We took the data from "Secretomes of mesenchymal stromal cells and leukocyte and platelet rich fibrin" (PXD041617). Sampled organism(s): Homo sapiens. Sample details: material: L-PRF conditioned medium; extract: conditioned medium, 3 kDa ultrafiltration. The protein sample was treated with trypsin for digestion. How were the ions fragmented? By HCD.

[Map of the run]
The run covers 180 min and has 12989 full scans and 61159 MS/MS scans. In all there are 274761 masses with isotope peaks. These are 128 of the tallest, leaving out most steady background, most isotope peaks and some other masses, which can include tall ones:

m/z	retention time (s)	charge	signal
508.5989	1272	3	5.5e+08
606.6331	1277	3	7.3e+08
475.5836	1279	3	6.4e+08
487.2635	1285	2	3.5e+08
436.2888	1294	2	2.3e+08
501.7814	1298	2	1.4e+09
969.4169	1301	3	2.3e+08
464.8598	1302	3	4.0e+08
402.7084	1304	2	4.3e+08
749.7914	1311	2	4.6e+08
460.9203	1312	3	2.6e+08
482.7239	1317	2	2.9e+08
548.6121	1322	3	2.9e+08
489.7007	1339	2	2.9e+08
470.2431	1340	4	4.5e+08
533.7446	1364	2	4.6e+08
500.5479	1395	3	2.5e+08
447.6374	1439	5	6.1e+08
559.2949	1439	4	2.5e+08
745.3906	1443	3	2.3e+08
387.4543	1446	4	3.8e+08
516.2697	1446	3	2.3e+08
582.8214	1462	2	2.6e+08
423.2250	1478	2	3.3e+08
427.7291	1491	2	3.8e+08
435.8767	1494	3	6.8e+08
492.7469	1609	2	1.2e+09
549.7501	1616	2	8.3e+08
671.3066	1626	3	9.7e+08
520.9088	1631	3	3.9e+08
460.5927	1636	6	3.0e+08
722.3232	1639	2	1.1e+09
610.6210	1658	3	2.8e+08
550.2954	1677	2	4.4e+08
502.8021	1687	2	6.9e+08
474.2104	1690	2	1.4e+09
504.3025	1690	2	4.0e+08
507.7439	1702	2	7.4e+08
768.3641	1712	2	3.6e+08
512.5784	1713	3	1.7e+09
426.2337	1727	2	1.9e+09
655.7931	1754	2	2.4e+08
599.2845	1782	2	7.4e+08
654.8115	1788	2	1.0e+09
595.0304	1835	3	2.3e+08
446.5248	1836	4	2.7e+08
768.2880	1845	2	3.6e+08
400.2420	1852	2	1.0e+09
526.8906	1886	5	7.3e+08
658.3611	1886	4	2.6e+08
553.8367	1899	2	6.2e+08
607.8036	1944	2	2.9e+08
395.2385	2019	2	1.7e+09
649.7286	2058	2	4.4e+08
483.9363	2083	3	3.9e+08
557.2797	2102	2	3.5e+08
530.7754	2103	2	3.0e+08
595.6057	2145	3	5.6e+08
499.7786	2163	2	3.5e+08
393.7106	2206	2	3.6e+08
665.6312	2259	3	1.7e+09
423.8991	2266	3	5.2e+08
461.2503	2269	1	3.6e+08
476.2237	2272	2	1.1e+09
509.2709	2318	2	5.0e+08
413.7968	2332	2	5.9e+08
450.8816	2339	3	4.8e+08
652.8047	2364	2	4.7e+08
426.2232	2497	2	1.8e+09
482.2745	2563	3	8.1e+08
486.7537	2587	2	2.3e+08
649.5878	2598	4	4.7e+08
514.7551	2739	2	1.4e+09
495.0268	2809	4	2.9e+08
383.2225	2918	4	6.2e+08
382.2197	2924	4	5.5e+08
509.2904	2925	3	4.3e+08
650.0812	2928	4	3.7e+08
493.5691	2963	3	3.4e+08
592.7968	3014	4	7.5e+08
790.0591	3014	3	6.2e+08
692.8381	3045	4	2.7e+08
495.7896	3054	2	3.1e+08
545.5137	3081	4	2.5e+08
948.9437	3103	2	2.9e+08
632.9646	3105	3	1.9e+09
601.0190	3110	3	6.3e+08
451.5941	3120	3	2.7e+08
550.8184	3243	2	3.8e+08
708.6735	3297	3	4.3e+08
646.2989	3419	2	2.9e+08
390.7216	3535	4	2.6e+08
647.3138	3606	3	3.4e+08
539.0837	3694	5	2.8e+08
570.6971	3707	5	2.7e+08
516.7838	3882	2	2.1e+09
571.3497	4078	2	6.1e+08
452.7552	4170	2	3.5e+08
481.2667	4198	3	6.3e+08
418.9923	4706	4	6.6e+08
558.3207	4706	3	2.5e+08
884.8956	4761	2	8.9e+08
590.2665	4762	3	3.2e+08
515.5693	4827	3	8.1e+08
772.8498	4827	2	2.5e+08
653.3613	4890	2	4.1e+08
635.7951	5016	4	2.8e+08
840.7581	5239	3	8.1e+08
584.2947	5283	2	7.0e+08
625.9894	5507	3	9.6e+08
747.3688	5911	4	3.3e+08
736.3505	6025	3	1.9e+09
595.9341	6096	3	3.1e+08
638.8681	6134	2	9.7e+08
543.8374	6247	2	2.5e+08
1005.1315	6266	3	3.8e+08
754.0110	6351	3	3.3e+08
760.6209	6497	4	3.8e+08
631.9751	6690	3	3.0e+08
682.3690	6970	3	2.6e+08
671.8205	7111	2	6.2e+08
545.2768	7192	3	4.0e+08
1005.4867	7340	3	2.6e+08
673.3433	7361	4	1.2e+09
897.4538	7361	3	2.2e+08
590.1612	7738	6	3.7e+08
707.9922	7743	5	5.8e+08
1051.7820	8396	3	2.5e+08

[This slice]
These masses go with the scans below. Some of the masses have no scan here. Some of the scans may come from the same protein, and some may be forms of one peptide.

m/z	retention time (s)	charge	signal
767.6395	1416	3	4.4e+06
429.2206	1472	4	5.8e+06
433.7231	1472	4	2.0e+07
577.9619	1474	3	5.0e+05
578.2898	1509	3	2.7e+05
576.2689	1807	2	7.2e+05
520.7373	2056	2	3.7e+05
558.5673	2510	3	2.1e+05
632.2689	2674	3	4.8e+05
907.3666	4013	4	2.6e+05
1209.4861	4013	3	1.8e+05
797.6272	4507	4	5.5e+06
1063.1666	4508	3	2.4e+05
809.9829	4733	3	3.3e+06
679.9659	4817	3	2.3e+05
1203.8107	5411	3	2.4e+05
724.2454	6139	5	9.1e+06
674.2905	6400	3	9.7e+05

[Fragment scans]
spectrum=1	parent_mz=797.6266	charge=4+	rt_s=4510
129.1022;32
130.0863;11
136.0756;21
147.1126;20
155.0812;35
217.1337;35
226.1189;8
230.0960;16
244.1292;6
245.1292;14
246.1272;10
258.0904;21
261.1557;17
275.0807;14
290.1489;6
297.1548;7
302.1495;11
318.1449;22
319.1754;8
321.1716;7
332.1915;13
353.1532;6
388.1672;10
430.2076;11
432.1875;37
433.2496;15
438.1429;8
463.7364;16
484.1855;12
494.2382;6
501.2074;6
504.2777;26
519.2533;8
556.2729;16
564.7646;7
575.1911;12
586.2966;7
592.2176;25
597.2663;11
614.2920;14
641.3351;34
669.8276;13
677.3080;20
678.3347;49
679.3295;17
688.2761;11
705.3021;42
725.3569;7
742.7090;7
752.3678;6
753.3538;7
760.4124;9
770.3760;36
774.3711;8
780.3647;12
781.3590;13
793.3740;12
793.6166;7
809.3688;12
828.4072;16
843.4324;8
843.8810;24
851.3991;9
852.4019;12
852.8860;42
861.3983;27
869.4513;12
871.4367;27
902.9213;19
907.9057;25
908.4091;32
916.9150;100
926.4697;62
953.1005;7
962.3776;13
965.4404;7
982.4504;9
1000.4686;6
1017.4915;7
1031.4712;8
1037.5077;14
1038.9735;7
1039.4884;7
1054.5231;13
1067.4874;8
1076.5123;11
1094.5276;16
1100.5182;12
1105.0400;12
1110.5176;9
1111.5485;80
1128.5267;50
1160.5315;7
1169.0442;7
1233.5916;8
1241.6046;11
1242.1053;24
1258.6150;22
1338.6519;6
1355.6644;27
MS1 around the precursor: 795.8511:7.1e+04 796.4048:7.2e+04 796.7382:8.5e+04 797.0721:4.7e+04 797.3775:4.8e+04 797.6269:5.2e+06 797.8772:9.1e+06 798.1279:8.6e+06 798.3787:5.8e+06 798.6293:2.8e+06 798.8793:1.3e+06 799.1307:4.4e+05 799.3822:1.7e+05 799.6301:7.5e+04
Peptide call: PGYNC(cam)LPC(cam)PPRFTGSQPFGQGVEHATANK
Estimated probability: 99%
Protein: Thrombospondin-1 (THBS1, P07996)
Marked peaks: 129.10 y_1-H2O, 130.09 y_1-NH3, 136.08 Imm-Y, 147.11 y_1, 155.08 b_2, 217.13 internal PF-CO, 226.12 internal QP, 230.10 internal PC(cam)-CO, 244.13 y_2-NH3, 245.13 internal PF, 258.09 internal PC(cam), 261.16 y_2, 275.08 internal NC(cam), 290.15 a_3, 302.15 internal PFG, 318.14 b_3, 321.17 y_6^2, 332.19 y_3, 388.17 internal NC(cam)L, 430.21 internal QPFG, 432.19 b_4, 438.14 internal YNC(cam), 463.74 y_9^2, 504.28 y_5, 519.25 y_10-NH3^2, 556.27 y_11^2, 575.19 b_5-NH3, 586.30 internal PFGQGV, 592.22 b_5, 641.34 y_6, 669.83 y_13-NH3^2, 677.31 a_6, 678.33 y_13^2, 688.28 b_6-NH3, 705.30 b_6, 742.71 y_21^3, 752.37 y_7-H2O, 753.35 y_7-NH3, 770.38 y_7, 793.37 p-NH3^4, 809.37 b_14^2, 828.41 y_23^3, 843.88 b_15-H2O^2, 852.89 b_15^2, 869.45 y_8, 907.91 b_16-H2O^2, 908.41 b_16-NH3^2, 916.92 b_16^2, 926.47 y_9, 962.38 b_8, 965.44 b_17^2, 1037.51 y_10-NH3, 1038.97 b_18^2, 1054.52 y_10, 1067.49 b_19^2, 1094.53 y_11-NH3, 1105.04 y_21-NH3^2, 1111.55 y_11, 1233.59 y_23-NH3^2, 1242.11 y_23^2, 1258.62 y_12, 1338.65 y_13-NH3, 1355.66 y_13

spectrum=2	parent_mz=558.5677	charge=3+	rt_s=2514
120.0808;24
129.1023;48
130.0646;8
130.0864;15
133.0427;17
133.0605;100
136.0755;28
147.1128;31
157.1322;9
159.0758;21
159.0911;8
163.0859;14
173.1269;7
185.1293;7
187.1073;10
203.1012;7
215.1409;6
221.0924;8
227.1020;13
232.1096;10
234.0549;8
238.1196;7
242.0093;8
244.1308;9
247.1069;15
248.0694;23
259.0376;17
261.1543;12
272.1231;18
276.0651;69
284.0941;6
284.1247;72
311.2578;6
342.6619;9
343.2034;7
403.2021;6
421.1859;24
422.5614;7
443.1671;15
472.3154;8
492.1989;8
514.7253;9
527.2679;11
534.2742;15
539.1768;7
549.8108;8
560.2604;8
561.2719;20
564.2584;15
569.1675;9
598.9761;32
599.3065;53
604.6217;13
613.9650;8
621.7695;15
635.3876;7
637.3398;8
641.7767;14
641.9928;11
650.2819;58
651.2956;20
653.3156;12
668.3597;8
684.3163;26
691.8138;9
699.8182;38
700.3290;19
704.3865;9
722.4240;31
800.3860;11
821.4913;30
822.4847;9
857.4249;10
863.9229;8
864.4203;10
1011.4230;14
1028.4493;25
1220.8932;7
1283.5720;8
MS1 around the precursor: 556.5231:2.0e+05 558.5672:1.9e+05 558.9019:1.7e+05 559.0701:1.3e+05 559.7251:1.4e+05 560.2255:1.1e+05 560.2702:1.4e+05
Peptide call: unknown

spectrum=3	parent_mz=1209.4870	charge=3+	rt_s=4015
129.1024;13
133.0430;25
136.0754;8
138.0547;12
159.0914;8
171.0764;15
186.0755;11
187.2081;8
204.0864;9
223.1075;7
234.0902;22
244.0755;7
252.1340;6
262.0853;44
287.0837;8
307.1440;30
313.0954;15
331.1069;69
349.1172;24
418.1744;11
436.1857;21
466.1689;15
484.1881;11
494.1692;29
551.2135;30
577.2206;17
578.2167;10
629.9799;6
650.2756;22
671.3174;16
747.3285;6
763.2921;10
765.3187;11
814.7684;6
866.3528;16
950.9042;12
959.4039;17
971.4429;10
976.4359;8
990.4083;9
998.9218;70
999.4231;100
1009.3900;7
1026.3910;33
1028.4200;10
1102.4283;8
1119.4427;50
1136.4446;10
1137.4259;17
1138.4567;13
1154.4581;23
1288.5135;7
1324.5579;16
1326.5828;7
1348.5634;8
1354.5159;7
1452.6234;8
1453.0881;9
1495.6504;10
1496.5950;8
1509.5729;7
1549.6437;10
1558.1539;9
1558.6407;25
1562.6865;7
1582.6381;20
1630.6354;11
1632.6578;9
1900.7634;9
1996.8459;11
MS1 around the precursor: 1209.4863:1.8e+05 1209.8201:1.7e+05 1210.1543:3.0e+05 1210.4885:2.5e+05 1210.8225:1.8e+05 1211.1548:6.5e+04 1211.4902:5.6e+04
Peptide call: C(cam)TSYPDGSWKC(cam)GAC(cam)PPGYSGNGIQC(cam)TDVDEC(cam)K
Estimated probability: 90%
Protein: Thrombospondin-1 (THBS1, P07996)
Marked peaks: 129.10 y_1-H2O, 133.04 a_1, 136.08 Imm-Y, 159.09 Imm-W, 234.09 a_2, 244.08 b_2-H2O, 252.13 internal PPG, 262.09 b_2, 307.14 y_2, 331.11 b_3-H2O, 349.12 b_3, 418.17 y_3-H2O, 436.19 y_3, 494.17 b_4-H2O, 551.21 y_4, 650.28 y_5, 671.32 internal PDGSWK, 765.32 y_6, 866.35 y_7, 990.41 y_18-NH3^2, 998.92 y_18^2, 999.42 y_18^2 M+1, 1026.39 y_8, 1136.44 y_9-H2O, 1137.43 y_9-NH3, 1154.46 y_9, 1324.56 y_11, 1549.64 y_28-NH3^2, 1558.15 y_28^2, 1582.64 y_14, 1630.64 b_14, 1996.85 y_18

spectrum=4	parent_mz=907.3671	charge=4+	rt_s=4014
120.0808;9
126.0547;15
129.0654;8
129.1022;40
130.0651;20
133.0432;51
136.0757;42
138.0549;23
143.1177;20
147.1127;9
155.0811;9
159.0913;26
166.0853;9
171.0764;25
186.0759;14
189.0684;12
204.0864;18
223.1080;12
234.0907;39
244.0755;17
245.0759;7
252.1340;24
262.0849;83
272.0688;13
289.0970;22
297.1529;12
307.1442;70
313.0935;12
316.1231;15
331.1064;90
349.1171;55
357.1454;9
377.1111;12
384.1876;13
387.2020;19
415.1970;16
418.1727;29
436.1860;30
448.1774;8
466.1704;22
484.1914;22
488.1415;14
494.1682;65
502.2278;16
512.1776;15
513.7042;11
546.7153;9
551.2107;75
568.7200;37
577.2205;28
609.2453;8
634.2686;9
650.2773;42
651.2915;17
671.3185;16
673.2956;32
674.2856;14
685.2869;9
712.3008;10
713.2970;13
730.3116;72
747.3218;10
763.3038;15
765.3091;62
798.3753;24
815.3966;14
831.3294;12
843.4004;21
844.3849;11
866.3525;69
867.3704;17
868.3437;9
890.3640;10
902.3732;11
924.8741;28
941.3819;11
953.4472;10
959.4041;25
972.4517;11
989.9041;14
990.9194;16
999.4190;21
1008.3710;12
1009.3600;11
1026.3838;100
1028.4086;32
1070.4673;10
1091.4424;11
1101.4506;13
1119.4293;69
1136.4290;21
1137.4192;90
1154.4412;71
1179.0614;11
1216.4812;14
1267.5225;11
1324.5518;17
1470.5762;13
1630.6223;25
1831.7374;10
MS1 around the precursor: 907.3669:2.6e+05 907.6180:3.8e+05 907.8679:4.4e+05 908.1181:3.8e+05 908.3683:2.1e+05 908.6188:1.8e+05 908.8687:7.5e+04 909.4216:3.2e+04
Same neutral mass as scan 3, in a different charge state and at about the same time. Recurring here: scan 3's y_3, y_4, y_5, y_6, y_7, y_8, y_9 and y_11.
Peptide call: C(cam)TSYPDGSWKC(cam)GAC(cam)PPGYSGNGIQC(cam)TDVDEC(cam)K
Estimated probability: 99%
Protein: Thrombospondin-1 (THBS1, P07996)
Marked peaks: 129.07 internal GA, 129.10 y_1-H2O, 133.04 a_1, 136.08 Imm-Y, 147.11 y_1, 155.08 internal PG, 159.09 Imm-W, 234.09 a_2, 244.08 b_2-H2O, 245.08 internal DE, 252.13 internal PPG, 262.08 b_2, 289.10 internal QC(cam), 307.14 y_2, 316.12 internal SGNG, 331.11 b_3-H2O, 349.12 b_3, 377.11 internal C(cam)TD, 415.20 internal PPGY, 418.17 y_3-H2O, 436.19 y_3, 494.17 b_4-H2O, 502.23 internal PPGYS, 512.18 b_4, 513.70 y_8^2, 551.21 y_4, 568.72 y_9-H2O^2, 609.25 b_5, 634.27 y_10^2, 650.28 y_5, 671.32 internal PDGSWK, 765.31 y_6, 866.35 y_7, 941.38 b_17^2, 989.90 y_18-H2O^2, 1008.37 y_8-H2O, 1009.36 y_8-NH3, 1026.38 y_8, 1136.43 y_9-H2O, 1137.42 y_9-NH3, 1154.44 y_9, 1267.52 y_10, 1324.55 y_11, 1470.58 b_13, 1630.62 b_14

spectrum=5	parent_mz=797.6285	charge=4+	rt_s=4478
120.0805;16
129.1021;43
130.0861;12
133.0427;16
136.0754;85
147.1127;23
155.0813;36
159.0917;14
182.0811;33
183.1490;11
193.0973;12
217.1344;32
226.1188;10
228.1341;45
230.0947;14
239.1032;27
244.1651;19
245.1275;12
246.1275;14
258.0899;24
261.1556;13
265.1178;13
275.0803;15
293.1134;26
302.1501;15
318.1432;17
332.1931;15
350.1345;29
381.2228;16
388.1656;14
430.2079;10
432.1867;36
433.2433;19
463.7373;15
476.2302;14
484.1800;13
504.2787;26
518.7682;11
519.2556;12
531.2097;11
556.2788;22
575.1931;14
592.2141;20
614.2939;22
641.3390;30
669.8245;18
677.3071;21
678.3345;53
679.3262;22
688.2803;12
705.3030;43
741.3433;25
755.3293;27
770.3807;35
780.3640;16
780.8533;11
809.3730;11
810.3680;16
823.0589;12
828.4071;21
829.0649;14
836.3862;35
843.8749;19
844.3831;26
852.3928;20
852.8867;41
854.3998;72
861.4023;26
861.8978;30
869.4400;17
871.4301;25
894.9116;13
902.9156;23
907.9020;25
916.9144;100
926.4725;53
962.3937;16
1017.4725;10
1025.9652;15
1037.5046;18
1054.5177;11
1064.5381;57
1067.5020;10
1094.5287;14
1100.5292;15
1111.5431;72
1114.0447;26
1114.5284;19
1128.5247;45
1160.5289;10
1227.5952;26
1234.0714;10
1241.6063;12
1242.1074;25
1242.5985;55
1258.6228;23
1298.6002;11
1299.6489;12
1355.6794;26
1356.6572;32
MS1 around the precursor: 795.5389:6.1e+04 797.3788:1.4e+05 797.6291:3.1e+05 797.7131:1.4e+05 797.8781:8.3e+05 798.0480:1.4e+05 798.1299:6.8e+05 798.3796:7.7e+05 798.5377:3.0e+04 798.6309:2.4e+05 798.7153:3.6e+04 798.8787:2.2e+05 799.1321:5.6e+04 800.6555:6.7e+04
Same precursor as scan 1. Recurring here: that scan's y_10, y_11, y_11^2, y_12, y_13, y_13^2, y_23^2 and y_23^3.
Peptide call: PGYNC(cam)LPC(cam)PPRFTGSQPFGQGVEHATANK
Estimated probability: 99%
Protein: Thrombospondin-1 (THBS1, P07996)
Marked peaks: 120.08 Imm-F, 129.10 y_1-H2O, 130.09 y_1-NH3, 133.04 Imm-C(cam), 136.08 Imm-Y, 147.11 y_1, 155.08 b_2, 217.13 internal PF-CO, 226.12 internal QP, 230.09 internal PC(cam)-CO, 245.13 internal PF, 258.09 internal PC(cam), 261.16 y_2, 275.08 internal NC(cam), 302.15 internal PFG, 318.14 b_3, 332.19 y_3, 388.17 internal NC(cam)L, 430.21 internal QPFG, 432.19 b_4, 433.24 y_4, 463.74 y_9^2, 504.28 y_5, 518.77 y_10-H2O^2, 519.26 y_10-NH3^2, 531.21 internal C(cam)LPC(cam), 556.28 y_11^2, 575.19 b_5-NH3, 592.21 b_5, 641.34 y_6, 669.82 y_13-NH3^2, 677.31 a_6, 678.33 y_13^2, 688.28 b_6-NH3, 705.30 b_6, 770.38 y_7, 780.85 b_13^2, 809.37 b_14^2, 828.41 y_23^3, 843.87 b_15-H2O^2, 844.38 b_15-NH3^2, 852.89 b_15^2, 869.44 y_8, 907.90 b_16-H2O^2, 916.91 b_16^2, 926.47 y_9, 962.39 b_8, 1037.50 y_10-NH3, 1054.52 y_10, 1067.50 b_19^2, 1094.53 y_11-NH3, 1111.54 y_11, 1241.61 y_12-NH3, 1242.11 y_23^2, 1242.60 y_23^2 M+1, 1258.62 y_12, 1355.68 y_13

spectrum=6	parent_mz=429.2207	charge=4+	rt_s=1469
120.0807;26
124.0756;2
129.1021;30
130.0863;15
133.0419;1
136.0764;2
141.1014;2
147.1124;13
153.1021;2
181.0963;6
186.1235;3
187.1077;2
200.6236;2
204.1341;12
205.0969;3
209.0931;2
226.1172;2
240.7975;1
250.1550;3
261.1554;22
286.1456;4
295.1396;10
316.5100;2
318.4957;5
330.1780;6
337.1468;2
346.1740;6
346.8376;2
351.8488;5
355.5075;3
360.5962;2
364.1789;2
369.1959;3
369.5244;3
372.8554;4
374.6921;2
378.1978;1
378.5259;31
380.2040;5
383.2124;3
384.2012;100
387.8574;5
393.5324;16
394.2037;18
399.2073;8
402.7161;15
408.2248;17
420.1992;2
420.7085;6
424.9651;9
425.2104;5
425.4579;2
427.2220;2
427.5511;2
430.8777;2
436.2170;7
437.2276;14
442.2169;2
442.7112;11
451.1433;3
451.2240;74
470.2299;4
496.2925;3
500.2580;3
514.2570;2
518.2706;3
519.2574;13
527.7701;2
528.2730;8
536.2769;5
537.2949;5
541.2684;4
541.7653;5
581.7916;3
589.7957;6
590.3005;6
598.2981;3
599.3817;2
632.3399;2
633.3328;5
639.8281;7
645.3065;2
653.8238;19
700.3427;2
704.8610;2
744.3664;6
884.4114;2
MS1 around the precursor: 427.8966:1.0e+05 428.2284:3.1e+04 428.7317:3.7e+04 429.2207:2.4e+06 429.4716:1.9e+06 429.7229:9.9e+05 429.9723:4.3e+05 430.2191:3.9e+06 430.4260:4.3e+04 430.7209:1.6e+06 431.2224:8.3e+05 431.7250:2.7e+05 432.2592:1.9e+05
Peptide call: RSRLC(cam)NNPT(-h2o)PQFGGK
Estimated probability: 90%
Protein: Thrombospondin-1 (THBS1, P07996)
Marked peaks: 120.08 Imm-F, 129.10 y_1-H2O, 130.09 y_1-NH3, 133.04 Imm-C(cam), 147.11 y_1, 153.10 internal PT(-h2o)-CO, 181.10 internal PT(-h2o), 186.12 y_2-H2O, 187.11 y_2-NH3, 200.62 b_3^2, 204.13 y_2, 205.10 internal FG, 226.12 internal PQ, 261.16 y_3, 295.14 internal NPT(-h2o), 383.21 b_3-NH3, 393.53 b_10^3, 394.20 b_6^2, 408.22 y_4, 424.97 p-NH3^4, 436.22 b_11^3, 442.22 b_7-H2O^2, 442.71 b_7-NH3^2, 451.22 b_7^2, 519.26 y_5-NH3, 536.28 y_5, 541.27 b_9^2, 541.77 b_9^2 M+1, 589.80 b_10^2, 590.30 b_10^2 M+1, 633.33 y_6, 645.31 b_11-NH3^2, 653.82 b_11^2, 884.41 b_7-NH3

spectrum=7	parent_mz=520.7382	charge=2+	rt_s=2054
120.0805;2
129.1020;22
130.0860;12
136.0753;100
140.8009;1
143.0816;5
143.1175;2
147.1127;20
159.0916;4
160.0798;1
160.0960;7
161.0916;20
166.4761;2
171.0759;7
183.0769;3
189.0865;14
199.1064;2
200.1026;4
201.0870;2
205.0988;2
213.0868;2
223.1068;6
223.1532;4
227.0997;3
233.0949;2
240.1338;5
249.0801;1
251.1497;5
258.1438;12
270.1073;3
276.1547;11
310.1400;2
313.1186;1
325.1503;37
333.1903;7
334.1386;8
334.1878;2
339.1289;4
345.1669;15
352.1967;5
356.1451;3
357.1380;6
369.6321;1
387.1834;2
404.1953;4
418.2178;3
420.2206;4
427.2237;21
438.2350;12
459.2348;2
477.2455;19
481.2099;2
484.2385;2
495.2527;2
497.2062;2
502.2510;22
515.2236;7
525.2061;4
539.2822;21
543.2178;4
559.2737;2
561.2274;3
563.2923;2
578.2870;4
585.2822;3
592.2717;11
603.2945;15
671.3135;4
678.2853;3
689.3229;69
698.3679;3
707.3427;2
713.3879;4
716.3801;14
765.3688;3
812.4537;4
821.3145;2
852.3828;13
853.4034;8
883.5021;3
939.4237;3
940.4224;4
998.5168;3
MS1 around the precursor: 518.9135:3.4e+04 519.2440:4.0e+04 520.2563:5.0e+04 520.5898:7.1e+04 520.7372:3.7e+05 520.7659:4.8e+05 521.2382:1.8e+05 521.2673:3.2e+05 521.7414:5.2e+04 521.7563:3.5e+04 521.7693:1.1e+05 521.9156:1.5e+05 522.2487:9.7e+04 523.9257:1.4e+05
Peptide call: TSYPDGSWK
Estimated probability: 99%
Protein: Thrombospondin-1 (THBS1, P07996)
Marked peaks: 129.10 y_1-H2O, 130.09 y_1-NH3, 136.08 Imm-Y, 147.11 y_1, 159.09 Imm-W, 161.09 a_2, 171.08 b_2-H2O, 189.09 b_2, 213.09 internal PD, 270.11 internal PDG, 333.19 y_2, 334.14 b_3-H2O, 345.17 y_6^2, 357.14 internal PDGS, 420.22 y_3, 459.23 y_4-H2O, 477.25 y_4, 543.22 internal PDGSW, 592.27 y_5, 671.31 y_6-H2O, 689.32 y_6, 852.38 y_7, 939.42 y_8

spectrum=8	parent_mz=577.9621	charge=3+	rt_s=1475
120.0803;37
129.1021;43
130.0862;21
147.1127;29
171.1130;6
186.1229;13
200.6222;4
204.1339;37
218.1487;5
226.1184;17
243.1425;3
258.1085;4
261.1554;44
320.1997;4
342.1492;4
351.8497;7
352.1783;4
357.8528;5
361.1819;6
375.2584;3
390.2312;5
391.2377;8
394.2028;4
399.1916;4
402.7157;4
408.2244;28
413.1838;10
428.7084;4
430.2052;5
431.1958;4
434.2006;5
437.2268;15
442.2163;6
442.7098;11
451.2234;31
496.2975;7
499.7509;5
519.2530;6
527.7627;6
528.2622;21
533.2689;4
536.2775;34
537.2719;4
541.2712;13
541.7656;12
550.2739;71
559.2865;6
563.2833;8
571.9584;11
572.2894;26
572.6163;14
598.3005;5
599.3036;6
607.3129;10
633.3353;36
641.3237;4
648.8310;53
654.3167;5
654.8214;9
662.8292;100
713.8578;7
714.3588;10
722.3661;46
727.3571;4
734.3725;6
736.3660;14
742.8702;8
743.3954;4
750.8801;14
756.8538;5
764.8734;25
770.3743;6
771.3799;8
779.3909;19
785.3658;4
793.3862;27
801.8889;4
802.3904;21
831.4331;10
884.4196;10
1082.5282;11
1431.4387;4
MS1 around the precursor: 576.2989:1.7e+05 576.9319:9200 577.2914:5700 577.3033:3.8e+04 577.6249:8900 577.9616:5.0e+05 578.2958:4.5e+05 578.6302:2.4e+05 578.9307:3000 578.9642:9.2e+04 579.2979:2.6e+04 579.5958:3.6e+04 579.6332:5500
Compared with scan 6, the neutral mass is about 18.01 Da heavier. Shared peaks include that scan's b_6^2, b_7^2, y_1, y_2, y_3, y_4, y_5 and y_6. Moved by the same mass, divided by the ion's charge: that scan's b_9^2 to 550.27, b_11^2 to 662.83.
Peptide call: RSRLC(cam)NNPTPQFGGK
Estimated probability: 99%
Protein: Thrombospondin-1 (THBS1, P07996)
Marked peaks: 120.08 Imm-F, 129.10 y_1-H2O, 130.09 y_1-NH3, 147.11 y_1, 186.12 y_2-H2O, 200.62 b_3^2, 204.13 y_2, 226.12 internal PQ, 243.14 y_3-H2O, 261.16 y_3, 394.20 b_6^2, 408.22 y_4, 430.21 internal PQFG, 442.22 b_7-H2O^2, 442.71 b_7-NH3^2, 451.22 b_7^2, 496.30 b_4-NH3, 499.75 b_8^2, 519.25 y_5-NH3, 536.28 y_5, 541.27 b_9-H2O^2, 541.77 b_9-NH3^2, 550.27 b_9^2, 571.96 p-H2O^3, 572.29 p-NH3^3, 633.34 y_6, 654.32 b_11-NH3^2, 662.83 b_11^2, 727.36 b_12-H2O^2, 736.37 b_12^2, 764.87 b_13^2, 770.37 b_6-NH3, 793.39 b_14^2, 831.43 y_8, 884.42 b_7-NH3

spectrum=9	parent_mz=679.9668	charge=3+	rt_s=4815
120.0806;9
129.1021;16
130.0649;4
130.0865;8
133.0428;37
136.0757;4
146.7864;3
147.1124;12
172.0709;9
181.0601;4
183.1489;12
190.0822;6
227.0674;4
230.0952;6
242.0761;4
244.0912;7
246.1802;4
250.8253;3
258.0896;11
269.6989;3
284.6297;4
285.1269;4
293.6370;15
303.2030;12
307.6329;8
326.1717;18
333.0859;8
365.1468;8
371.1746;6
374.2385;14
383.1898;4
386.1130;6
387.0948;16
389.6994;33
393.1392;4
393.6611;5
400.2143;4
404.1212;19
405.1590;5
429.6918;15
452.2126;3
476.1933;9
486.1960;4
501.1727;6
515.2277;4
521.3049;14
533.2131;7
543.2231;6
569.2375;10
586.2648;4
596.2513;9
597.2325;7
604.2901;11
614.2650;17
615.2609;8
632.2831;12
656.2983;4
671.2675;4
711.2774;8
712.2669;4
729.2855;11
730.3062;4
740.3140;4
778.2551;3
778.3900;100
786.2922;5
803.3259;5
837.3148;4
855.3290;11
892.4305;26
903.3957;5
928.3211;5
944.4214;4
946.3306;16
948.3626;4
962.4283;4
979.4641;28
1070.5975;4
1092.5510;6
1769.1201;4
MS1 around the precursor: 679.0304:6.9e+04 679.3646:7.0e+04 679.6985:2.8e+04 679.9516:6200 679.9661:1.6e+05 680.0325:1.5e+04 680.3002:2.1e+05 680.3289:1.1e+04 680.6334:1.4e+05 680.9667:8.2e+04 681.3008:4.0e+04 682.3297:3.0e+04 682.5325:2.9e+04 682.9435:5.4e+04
Peptide call: QDC(cam)PIDGC(cam)LSNPC(cam)FAGVK
Estimated probability: 99%
Protein: Thrombospondin-1 (THBS1, P07996)
Marked peaks: 120.08 Imm-F, 129.10 y_1-H2O, 130.09 y_1-NH3, 133.04 Imm-C(cam), 147.11 y_1, 227.07 b_2-NH3, 230.10 internal C(cam)P-CO, 244.09 b_2, 246.18 y_2, 258.09 internal C(cam)P, 303.20 y_3, 326.17 internal PID, 333.09 internal DGC(cam), 371.17 internal C(cam)PI, 374.24 y_4, 383.19 internal PIDG, 386.11 b_3-H2O, 387.09 b_3-NH3, 389.70 y_7^2, 404.12 b_3, 405.16 internal PC(cam)F, 476.19 internal PC(cam)FA, 501.17 b_4, 521.30 y_5, 533.21 internal PC(cam)FAG, 543.22 internal PIDGC(cam), 586.26 a_5, 596.25 b_5-H2O, 597.23 b_5-NH3, 614.27 b_5, 632.28 internal PC(cam)FAGV, 711.28 b_6-H2O, 712.27 b_6-NH3, 729.29 b_6, 778.39 y_7, 892.43 y_8, 928.32 b_8-H2O, 946.33 b_8, 962.43 y_9-NH3, 979.46 y_9, 1092.55 y_10

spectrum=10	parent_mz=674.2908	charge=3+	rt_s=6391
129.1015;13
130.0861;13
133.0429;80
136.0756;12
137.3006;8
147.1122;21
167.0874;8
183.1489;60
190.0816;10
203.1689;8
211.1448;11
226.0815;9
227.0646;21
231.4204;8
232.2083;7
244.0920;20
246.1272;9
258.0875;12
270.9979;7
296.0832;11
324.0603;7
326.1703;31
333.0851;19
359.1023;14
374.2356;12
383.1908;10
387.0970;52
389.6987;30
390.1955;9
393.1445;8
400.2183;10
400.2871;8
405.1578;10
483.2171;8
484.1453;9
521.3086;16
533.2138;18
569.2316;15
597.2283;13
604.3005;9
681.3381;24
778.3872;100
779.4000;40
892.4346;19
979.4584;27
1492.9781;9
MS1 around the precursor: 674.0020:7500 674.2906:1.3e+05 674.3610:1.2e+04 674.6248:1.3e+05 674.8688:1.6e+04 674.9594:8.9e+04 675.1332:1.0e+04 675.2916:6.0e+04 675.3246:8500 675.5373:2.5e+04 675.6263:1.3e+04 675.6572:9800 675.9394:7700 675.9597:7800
Compared with scan 9, the neutral mass is about 17.03 Da lighter. Shared peaks include scan 9's y_1, y_4, y_5, y_7, y_7^2, y_8 and y_9. Shifted by that mass: scan 9's b_2 to 227.06, b_3 to 387.10, b_4 to 484.15, b_5 to 597.23.
Peptide call: (pyro)-QDC(cam)PIDGC(cam)LSNPC(cam)FAGVK
Estimated probability: 99%
Protein: Thrombospondin-1 (THBS1, P07996)
Marked peaks: 129.10 y_1-H2O, 130.09 y_1-NH3, 133.04 Imm-C(cam), 147.11 y_1, 183.15 internal PI-CO, 211.14 internal PI, 227.06 b_2, 258.09 internal C(cam)P, 326.17 internal PID, 333.09 internal DGC(cam), 359.10 a_3, 374.24 y_4, 383.19 internal PIDG, 387.10 b_3, 389.70 y_7^2, 405.16 internal PC(cam)F, 484.15 b_4, 521.31 y_5, 533.21 internal PC(cam)FAG, 569.23 a_5, 597.23 b_5, 681.34 y_6, 778.39 y_7, 892.43 y_8, 979.46 y_9

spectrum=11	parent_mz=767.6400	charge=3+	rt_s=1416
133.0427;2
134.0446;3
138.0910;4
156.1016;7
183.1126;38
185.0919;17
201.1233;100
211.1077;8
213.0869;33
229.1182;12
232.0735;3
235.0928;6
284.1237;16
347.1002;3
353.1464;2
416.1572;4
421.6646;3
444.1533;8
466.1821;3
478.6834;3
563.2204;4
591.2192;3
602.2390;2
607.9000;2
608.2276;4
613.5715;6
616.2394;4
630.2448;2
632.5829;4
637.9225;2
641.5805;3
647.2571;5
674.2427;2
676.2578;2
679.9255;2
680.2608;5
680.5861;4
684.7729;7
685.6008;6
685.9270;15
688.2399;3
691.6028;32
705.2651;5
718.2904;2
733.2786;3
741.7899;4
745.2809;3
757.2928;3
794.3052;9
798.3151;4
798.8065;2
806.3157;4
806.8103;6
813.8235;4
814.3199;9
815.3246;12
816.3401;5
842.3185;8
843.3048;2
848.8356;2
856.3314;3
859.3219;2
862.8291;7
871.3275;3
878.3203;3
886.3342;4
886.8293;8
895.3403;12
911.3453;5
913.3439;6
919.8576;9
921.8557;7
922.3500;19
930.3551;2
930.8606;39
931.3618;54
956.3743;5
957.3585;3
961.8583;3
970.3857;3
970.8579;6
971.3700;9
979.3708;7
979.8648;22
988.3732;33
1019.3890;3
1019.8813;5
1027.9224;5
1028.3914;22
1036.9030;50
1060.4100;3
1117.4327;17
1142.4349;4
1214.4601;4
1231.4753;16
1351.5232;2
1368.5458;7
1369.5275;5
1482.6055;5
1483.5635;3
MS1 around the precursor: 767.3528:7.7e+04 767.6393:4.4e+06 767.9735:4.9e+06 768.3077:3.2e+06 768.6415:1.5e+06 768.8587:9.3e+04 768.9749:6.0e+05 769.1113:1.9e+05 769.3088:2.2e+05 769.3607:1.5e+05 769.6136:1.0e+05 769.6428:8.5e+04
Peptide call: EVPDAC(cam)FNHNGEHRC(cam)ENTD
Estimated probability: 99%
Protein: Thrombospondin-1 (THBS1, P07996)
Marked peaks: 133.04 Imm-C(cam), 134.04 y_1, 185.09 internal PD-CO, 201.12 a_2, 211.11 b_2-H2O, 213.09 internal PD, 229.12 b_2, 232.07 internal AC(cam), 235.09 y_2, 284.12 internal PDA, 347.10 internal DAC(cam), 444.15 internal PDAC(cam), 466.18 y_7^2, 591.22 internal PDAC(cam)F, 616.24 y_10^2, 676.26 y_11-NH3^2, 684.77 y_11^2, 691.60 y_17^3, 705.27 internal PDAC(cam)FN, 733.28 y_12-NH3^2, 741.79 y_12^2, 794.31 y_6, 806.32 y_13-H2O^2, 806.81 y_13-NH3^2, 815.32 y_13^2, 886.33 y_14-H2O^2, 886.83 y_14-NH3^2, 895.34 y_14^2, 913.34 y_7-H2O, 921.86 y_15-H2O^2, 922.35 y_15-NH3^2, 930.86 y_15^2, 931.36 y_7, 979.37 y_16-H2O^2, 979.86 y_16-NH3^2, 988.37 y_16^2, 1028.39 y_17-NH3^2, 1036.90 y_17^2, 1060.41 y_8, 1117.43 y_9, 1214.46 y_10-NH3, 1231.48 y_10, 1351.52 y_11-NH3, 1368.55 y_11

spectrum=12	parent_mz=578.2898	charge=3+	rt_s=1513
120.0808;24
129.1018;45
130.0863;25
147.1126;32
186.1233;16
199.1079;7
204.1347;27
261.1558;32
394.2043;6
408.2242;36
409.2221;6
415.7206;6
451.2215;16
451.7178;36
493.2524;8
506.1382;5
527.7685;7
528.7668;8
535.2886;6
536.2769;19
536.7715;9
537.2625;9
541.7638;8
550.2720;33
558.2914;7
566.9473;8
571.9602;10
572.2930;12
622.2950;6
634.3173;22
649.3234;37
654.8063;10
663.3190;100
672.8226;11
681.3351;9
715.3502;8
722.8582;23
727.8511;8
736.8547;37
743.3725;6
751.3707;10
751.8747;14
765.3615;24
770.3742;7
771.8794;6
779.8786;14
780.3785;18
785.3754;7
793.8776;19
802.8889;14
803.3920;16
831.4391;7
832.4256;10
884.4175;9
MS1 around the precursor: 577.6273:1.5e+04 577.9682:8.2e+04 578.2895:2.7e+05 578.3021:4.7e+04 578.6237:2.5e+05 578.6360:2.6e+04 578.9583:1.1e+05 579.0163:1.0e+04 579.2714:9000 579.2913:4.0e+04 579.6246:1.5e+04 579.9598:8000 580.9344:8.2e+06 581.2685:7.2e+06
Compared with scan 8, this peptide measures about 0.98 Da heavier. The peaks in common include that scan's b_6^2, b_7^2, b_9^2, y_1, y_2, y_3 and y_4. Moved by the same mass, divided by the ion's charge: scan 8's b_11^2 to 663.32, b_12^2 to 736.85, b_13^2 to 765.36, b_14^2 to 793.88, y_5 to 537.26.
Peptide call: RSRLC(cam)NNPTPQ(deam)FGGK
Estimated probability: 98%
Protein: Thrombospondin-1 (THBS1, P07996)
Marked peaks: 120.08 Imm-F, 129.10 y_1-H2O, 130.09 y_1-NH3, 147.11 y_1, 186.12 y_2-H2O, 199.11 internal PT, 204.13 y_2, 261.16 y_3, 394.20 b_6^2, 408.22 y_4, 451.22 b_7^2, 537.26 y_5, 541.76 b_9-NH3^2, 550.27 b_9^2, 572.29 p-H2O^3, 634.32 y_6, 654.81 b_11-NH3^2, 663.32 b_11^2, 727.85 b_12-H2O^2, 736.85 b_12^2, 765.36 b_13^2, 770.37 b_6-NH3, 779.88 y_14-H2O^2, 780.38 y_14-NH3^2, 785.38 b_14-NH3^2, 793.88 b_14^2, 832.43 y_8, 884.42 b_7-NH3

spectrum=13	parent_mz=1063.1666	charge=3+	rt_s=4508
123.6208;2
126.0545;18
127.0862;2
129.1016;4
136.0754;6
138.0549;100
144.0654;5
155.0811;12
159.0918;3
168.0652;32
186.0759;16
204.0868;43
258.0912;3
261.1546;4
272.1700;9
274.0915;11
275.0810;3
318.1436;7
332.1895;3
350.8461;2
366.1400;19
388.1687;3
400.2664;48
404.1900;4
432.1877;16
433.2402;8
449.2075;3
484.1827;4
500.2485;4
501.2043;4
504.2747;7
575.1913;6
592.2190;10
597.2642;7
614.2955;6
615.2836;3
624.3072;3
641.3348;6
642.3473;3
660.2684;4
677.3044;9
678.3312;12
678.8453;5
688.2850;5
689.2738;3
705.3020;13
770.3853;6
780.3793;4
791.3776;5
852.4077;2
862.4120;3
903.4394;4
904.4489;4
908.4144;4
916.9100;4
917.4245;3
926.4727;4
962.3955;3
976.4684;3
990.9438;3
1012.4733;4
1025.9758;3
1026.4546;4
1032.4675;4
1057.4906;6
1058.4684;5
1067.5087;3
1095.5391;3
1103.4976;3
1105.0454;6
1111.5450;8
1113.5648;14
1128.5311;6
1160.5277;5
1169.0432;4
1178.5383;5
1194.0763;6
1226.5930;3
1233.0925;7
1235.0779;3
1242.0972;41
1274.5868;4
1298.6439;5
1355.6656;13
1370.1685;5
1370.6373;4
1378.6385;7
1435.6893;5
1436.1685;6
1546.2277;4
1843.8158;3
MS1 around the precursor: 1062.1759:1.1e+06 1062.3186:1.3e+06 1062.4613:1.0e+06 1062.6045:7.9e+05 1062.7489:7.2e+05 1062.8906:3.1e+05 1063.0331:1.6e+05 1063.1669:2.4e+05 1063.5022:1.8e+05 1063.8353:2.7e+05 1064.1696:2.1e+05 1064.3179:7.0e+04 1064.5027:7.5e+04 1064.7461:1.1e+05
Same neutral mass as scan 1, at another charge and at about the same time. Shared peaks include that scan's y_5, y_6, y_7, y_9, y_11, y_13, y_13^2 and y_23^2.
Peptide call: PGYNC(cam)LPC(cam)PPRFTGSQPFGQGVEHATANK
Estimated probability: 99%
Protein: Thrombospondin-1 (THBS1, P07996)
Marked peaks: 127.09 a_2, 129.10 y_1-H2O, 136.08 Imm-Y, 155.08 b_2, 261.15 y_2, 318.14 b_3, 332.19 y_3, 404.19 a_4, 432.19 b_4, 433.24 y_4, 504.27 y_5, 575.19 b_5-NH3, 592.22 b_5, 624.31 y_6-NH3, 641.33 y_6, 677.30 a_6, 678.33 y_13^2, 688.29 b_6-NH3, 705.30 b_6, 770.39 y_7, 852.41 y_8-NH3, 908.41 b_16-NH3^2, 916.91 b_16^2, 926.47 y_9, 962.40 b_8, 1057.49 p-NH3^3, 1058.47 b_19-H2O^2, 1105.05 y_21-NH3^2, 1111.55 y_11, 1113.56 y_21^2, 1233.09 y_23-H2O^2, 1242.10 y_23^2, 1298.64 y_24^2, 1355.67 y_13, 1378.64 y_25^2, 1435.69 y_26^2

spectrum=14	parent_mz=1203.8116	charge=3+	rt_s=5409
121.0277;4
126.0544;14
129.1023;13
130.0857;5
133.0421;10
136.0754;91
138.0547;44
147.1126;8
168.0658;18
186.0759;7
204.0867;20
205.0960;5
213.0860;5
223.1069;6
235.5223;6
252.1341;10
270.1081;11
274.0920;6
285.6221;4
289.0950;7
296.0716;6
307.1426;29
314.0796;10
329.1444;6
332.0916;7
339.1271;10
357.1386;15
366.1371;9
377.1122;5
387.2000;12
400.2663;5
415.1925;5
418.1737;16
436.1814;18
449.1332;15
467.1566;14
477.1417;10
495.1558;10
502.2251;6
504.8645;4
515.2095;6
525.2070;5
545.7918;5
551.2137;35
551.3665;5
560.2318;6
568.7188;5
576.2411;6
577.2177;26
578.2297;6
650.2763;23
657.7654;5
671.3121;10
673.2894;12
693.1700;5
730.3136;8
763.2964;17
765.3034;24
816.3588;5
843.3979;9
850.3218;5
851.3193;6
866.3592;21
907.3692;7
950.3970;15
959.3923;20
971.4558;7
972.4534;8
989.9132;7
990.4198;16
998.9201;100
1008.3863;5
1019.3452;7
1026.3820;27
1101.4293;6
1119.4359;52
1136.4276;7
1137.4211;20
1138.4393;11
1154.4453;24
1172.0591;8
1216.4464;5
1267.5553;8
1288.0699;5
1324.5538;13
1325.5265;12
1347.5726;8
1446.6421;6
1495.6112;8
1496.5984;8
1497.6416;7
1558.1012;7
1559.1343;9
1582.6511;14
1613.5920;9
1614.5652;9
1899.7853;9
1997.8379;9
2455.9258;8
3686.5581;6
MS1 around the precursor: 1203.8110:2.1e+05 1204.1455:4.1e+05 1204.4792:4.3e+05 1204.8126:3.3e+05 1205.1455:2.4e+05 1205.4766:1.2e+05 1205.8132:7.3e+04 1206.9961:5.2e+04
Compared with scan 3, this peptide measures about 17.03 Da lighter. Recurring here: scan 3's y_5, y_6, y_7, y_8, y_9, y_11, y_14 and y_18^2. Moved by the same mass: scan 3's b_3 to 332.09, b_14 to 1613.59.
Peptide call: C(pyrocam)TSYPDGSWKC(cam)GAC(cam)PPGYSGNGIQC(cam)TDVDEC(cam)K
Estimated probability: 70%
Protein: Thrombospondin-1 (THBS1, P07996), if the peptide is right
Marked peaks: 129.10 y_1-H2O, 130.09 y_1-NH3, 133.04 Imm-C(cam), 136.08 Imm-Y, 147.11 y_1, 213.09 internal PD, 252.13 internal PPG, 270.11 internal PDG, 289.10 internal QC(cam), 307.14 y_2, 314.08 b_3-H2O, 332.09 b_3, 357.14 internal PDGS, 377.11 internal C(cam)TD, 418.17 y_3-H2O, 436.18 y_3, 467.16 a_4, 477.14 b_4-H2O, 495.16 b_4, 551.21 y_4, 568.72 y_9-H2O^2, 576.24 internal PGYSGN, 650.28 y_5, 671.31 internal PDGSWK, 765.30 y_6, 866.36 y_7, 950.40 y_17^2, 989.91 y_18-H2O^2, 990.42 y_18-NH3^2, 998.92 y_18^2, 1008.39 y_8-H2O, 1019.35 b_9-H2O, 1026.38 y_8, 1136.43 y_9-H2O, 1137.42 y_9-NH3, 1154.45 y_9, 1324.55 y_11, 1495.61 y_13, 1582.65 y_14, 1613.59 b_14, 1899.79 y_17

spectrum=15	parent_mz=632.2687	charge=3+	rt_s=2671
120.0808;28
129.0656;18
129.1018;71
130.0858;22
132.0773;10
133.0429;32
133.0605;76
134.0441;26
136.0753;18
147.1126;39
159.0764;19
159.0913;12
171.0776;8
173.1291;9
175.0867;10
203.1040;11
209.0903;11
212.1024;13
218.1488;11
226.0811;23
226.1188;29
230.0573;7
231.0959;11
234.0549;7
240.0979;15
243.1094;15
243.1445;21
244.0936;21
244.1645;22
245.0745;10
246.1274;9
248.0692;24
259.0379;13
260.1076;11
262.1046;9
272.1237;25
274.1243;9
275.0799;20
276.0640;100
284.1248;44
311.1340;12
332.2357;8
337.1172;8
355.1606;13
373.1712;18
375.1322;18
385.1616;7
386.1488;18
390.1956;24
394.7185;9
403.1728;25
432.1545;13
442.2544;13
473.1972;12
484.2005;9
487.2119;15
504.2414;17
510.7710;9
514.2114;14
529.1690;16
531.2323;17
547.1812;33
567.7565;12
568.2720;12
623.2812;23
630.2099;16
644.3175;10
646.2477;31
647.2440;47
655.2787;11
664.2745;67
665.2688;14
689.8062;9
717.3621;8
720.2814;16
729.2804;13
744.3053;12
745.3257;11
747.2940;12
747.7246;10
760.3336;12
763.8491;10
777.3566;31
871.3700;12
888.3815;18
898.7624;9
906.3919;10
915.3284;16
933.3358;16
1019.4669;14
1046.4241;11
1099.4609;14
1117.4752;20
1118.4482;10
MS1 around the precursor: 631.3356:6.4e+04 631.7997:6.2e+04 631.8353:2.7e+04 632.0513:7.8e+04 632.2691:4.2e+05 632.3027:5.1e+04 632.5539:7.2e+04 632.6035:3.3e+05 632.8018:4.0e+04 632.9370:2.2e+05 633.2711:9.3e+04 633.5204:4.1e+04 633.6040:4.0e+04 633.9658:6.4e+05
Peptide call: DC(cam)VGDVTENQIC(cam)NKQD
Estimated probability: 99%
Protein: Thrombospondin-1 (THBS1, P07996)
Marked peaks: 133.04 Imm-C(cam), 134.04 y_1, 244.09 y_2-H2O, 245.07 y_2-NH3, 248.07 a_2, 262.10 y_2, 272.12 internal VGD, 276.06 b_2, 373.17 y_3-NH3, 375.13 b_3, 390.20 y_3, 403.17 internal C(cam)NK, 432.15 b_4, 473.20 internal TENQ, 487.21 y_4-NH3, 504.24 y_4, 529.17 b_5-H2O, 531.23 internal C(cam)NKQ, 547.18 b_5, 646.25 b_6, 647.24 y_5-NH3, 664.27 y_5, 729.28 b_7-H2O, 747.29 b_7, 760.33 y_6-NH3, 777.36 y_6, 888.38 y_7-NH3, 1019.47 y_8, 1118.45 b_10

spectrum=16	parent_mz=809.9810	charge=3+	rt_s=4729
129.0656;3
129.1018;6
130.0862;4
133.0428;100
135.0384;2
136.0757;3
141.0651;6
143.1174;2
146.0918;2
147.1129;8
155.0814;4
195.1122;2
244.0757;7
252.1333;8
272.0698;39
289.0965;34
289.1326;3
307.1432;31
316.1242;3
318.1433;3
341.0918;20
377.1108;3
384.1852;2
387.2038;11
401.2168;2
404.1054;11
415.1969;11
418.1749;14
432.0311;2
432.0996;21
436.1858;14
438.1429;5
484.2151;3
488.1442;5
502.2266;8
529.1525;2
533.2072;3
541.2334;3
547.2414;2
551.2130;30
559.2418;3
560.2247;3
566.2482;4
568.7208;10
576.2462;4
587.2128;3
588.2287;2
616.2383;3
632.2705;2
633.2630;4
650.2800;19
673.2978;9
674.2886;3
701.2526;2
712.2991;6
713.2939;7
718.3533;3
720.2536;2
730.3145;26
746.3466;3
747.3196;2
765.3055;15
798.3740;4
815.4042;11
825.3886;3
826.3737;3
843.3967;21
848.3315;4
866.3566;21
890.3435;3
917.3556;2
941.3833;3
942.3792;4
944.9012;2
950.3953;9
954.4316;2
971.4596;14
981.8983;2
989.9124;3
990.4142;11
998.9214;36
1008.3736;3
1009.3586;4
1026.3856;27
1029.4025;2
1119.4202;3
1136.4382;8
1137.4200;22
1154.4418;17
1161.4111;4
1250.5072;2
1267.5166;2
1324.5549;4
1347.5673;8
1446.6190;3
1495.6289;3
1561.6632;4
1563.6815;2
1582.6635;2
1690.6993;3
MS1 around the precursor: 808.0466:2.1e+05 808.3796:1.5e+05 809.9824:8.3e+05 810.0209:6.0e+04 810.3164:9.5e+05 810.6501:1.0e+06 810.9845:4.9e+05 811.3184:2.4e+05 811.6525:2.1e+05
Peptide call: none found

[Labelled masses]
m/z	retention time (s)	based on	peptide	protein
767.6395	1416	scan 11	EVPDAC(cam)FNHNGEHRC(cam)ENTD	THBS1
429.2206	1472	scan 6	RSRLC(cam)NNPT(-h2o)PQFGGK	THBS1
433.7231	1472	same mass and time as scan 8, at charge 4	RSRLC(cam)NNPTPQFGGK	THBS1
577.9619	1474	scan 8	RSRLC(cam)NNPTPQFGGK	THBS1
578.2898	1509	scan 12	RSRLC(cam)NNPTPQ(deam)FGGK	THBS1
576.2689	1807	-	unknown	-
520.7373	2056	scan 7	TSYPDGSWK	THBS1
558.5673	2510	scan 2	unknown	-
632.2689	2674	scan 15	DC(cam)VGDVTENQIC(cam)NKQD	THBS1
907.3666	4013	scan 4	C(cam)TSYPDGSWKC(cam)GAC(cam)PPGYSGNGIQC(cam)TDVDEC(cam)K	THBS1
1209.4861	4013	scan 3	C(cam)TSYPDGSWKC(cam)GAC(cam)PPGYSGNGIQC(cam)TDVDEC(cam)K	THBS1
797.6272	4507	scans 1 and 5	PGYNC(cam)LPC(cam)PPRFTGSQPFGQGVEHATANK	THBS1
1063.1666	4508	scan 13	PGYNC(cam)LPC(cam)PPRFTGSQPFGQGVEHATANK	THBS1
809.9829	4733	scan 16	unknown	-
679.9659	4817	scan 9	QDC(cam)PIDGC(cam)LSNPC(cam)FAGVK	THBS1
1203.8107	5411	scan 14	C(pyrocam)TSYPDGSWKC(cam)GAC(cam)PPGYSGNGIQC(cam)TDVDEC(cam)K (uncertain)	THBS1, if the peptide is right
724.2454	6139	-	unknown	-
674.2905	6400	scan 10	(pyro)-QDC(cam)PIDGC(cam)LSNPC(cam)FAGVK	THBS1

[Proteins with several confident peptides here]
- Scans 1, 3, 4, 5, 6, 7, 8, 9, 10, 11, 12, 13 and 15: 7 peptides of Thrombospondin-1 (THBS1, P07996). These scans cover residues 515-641 of its 1170 residues. Scan 14 may belong here too.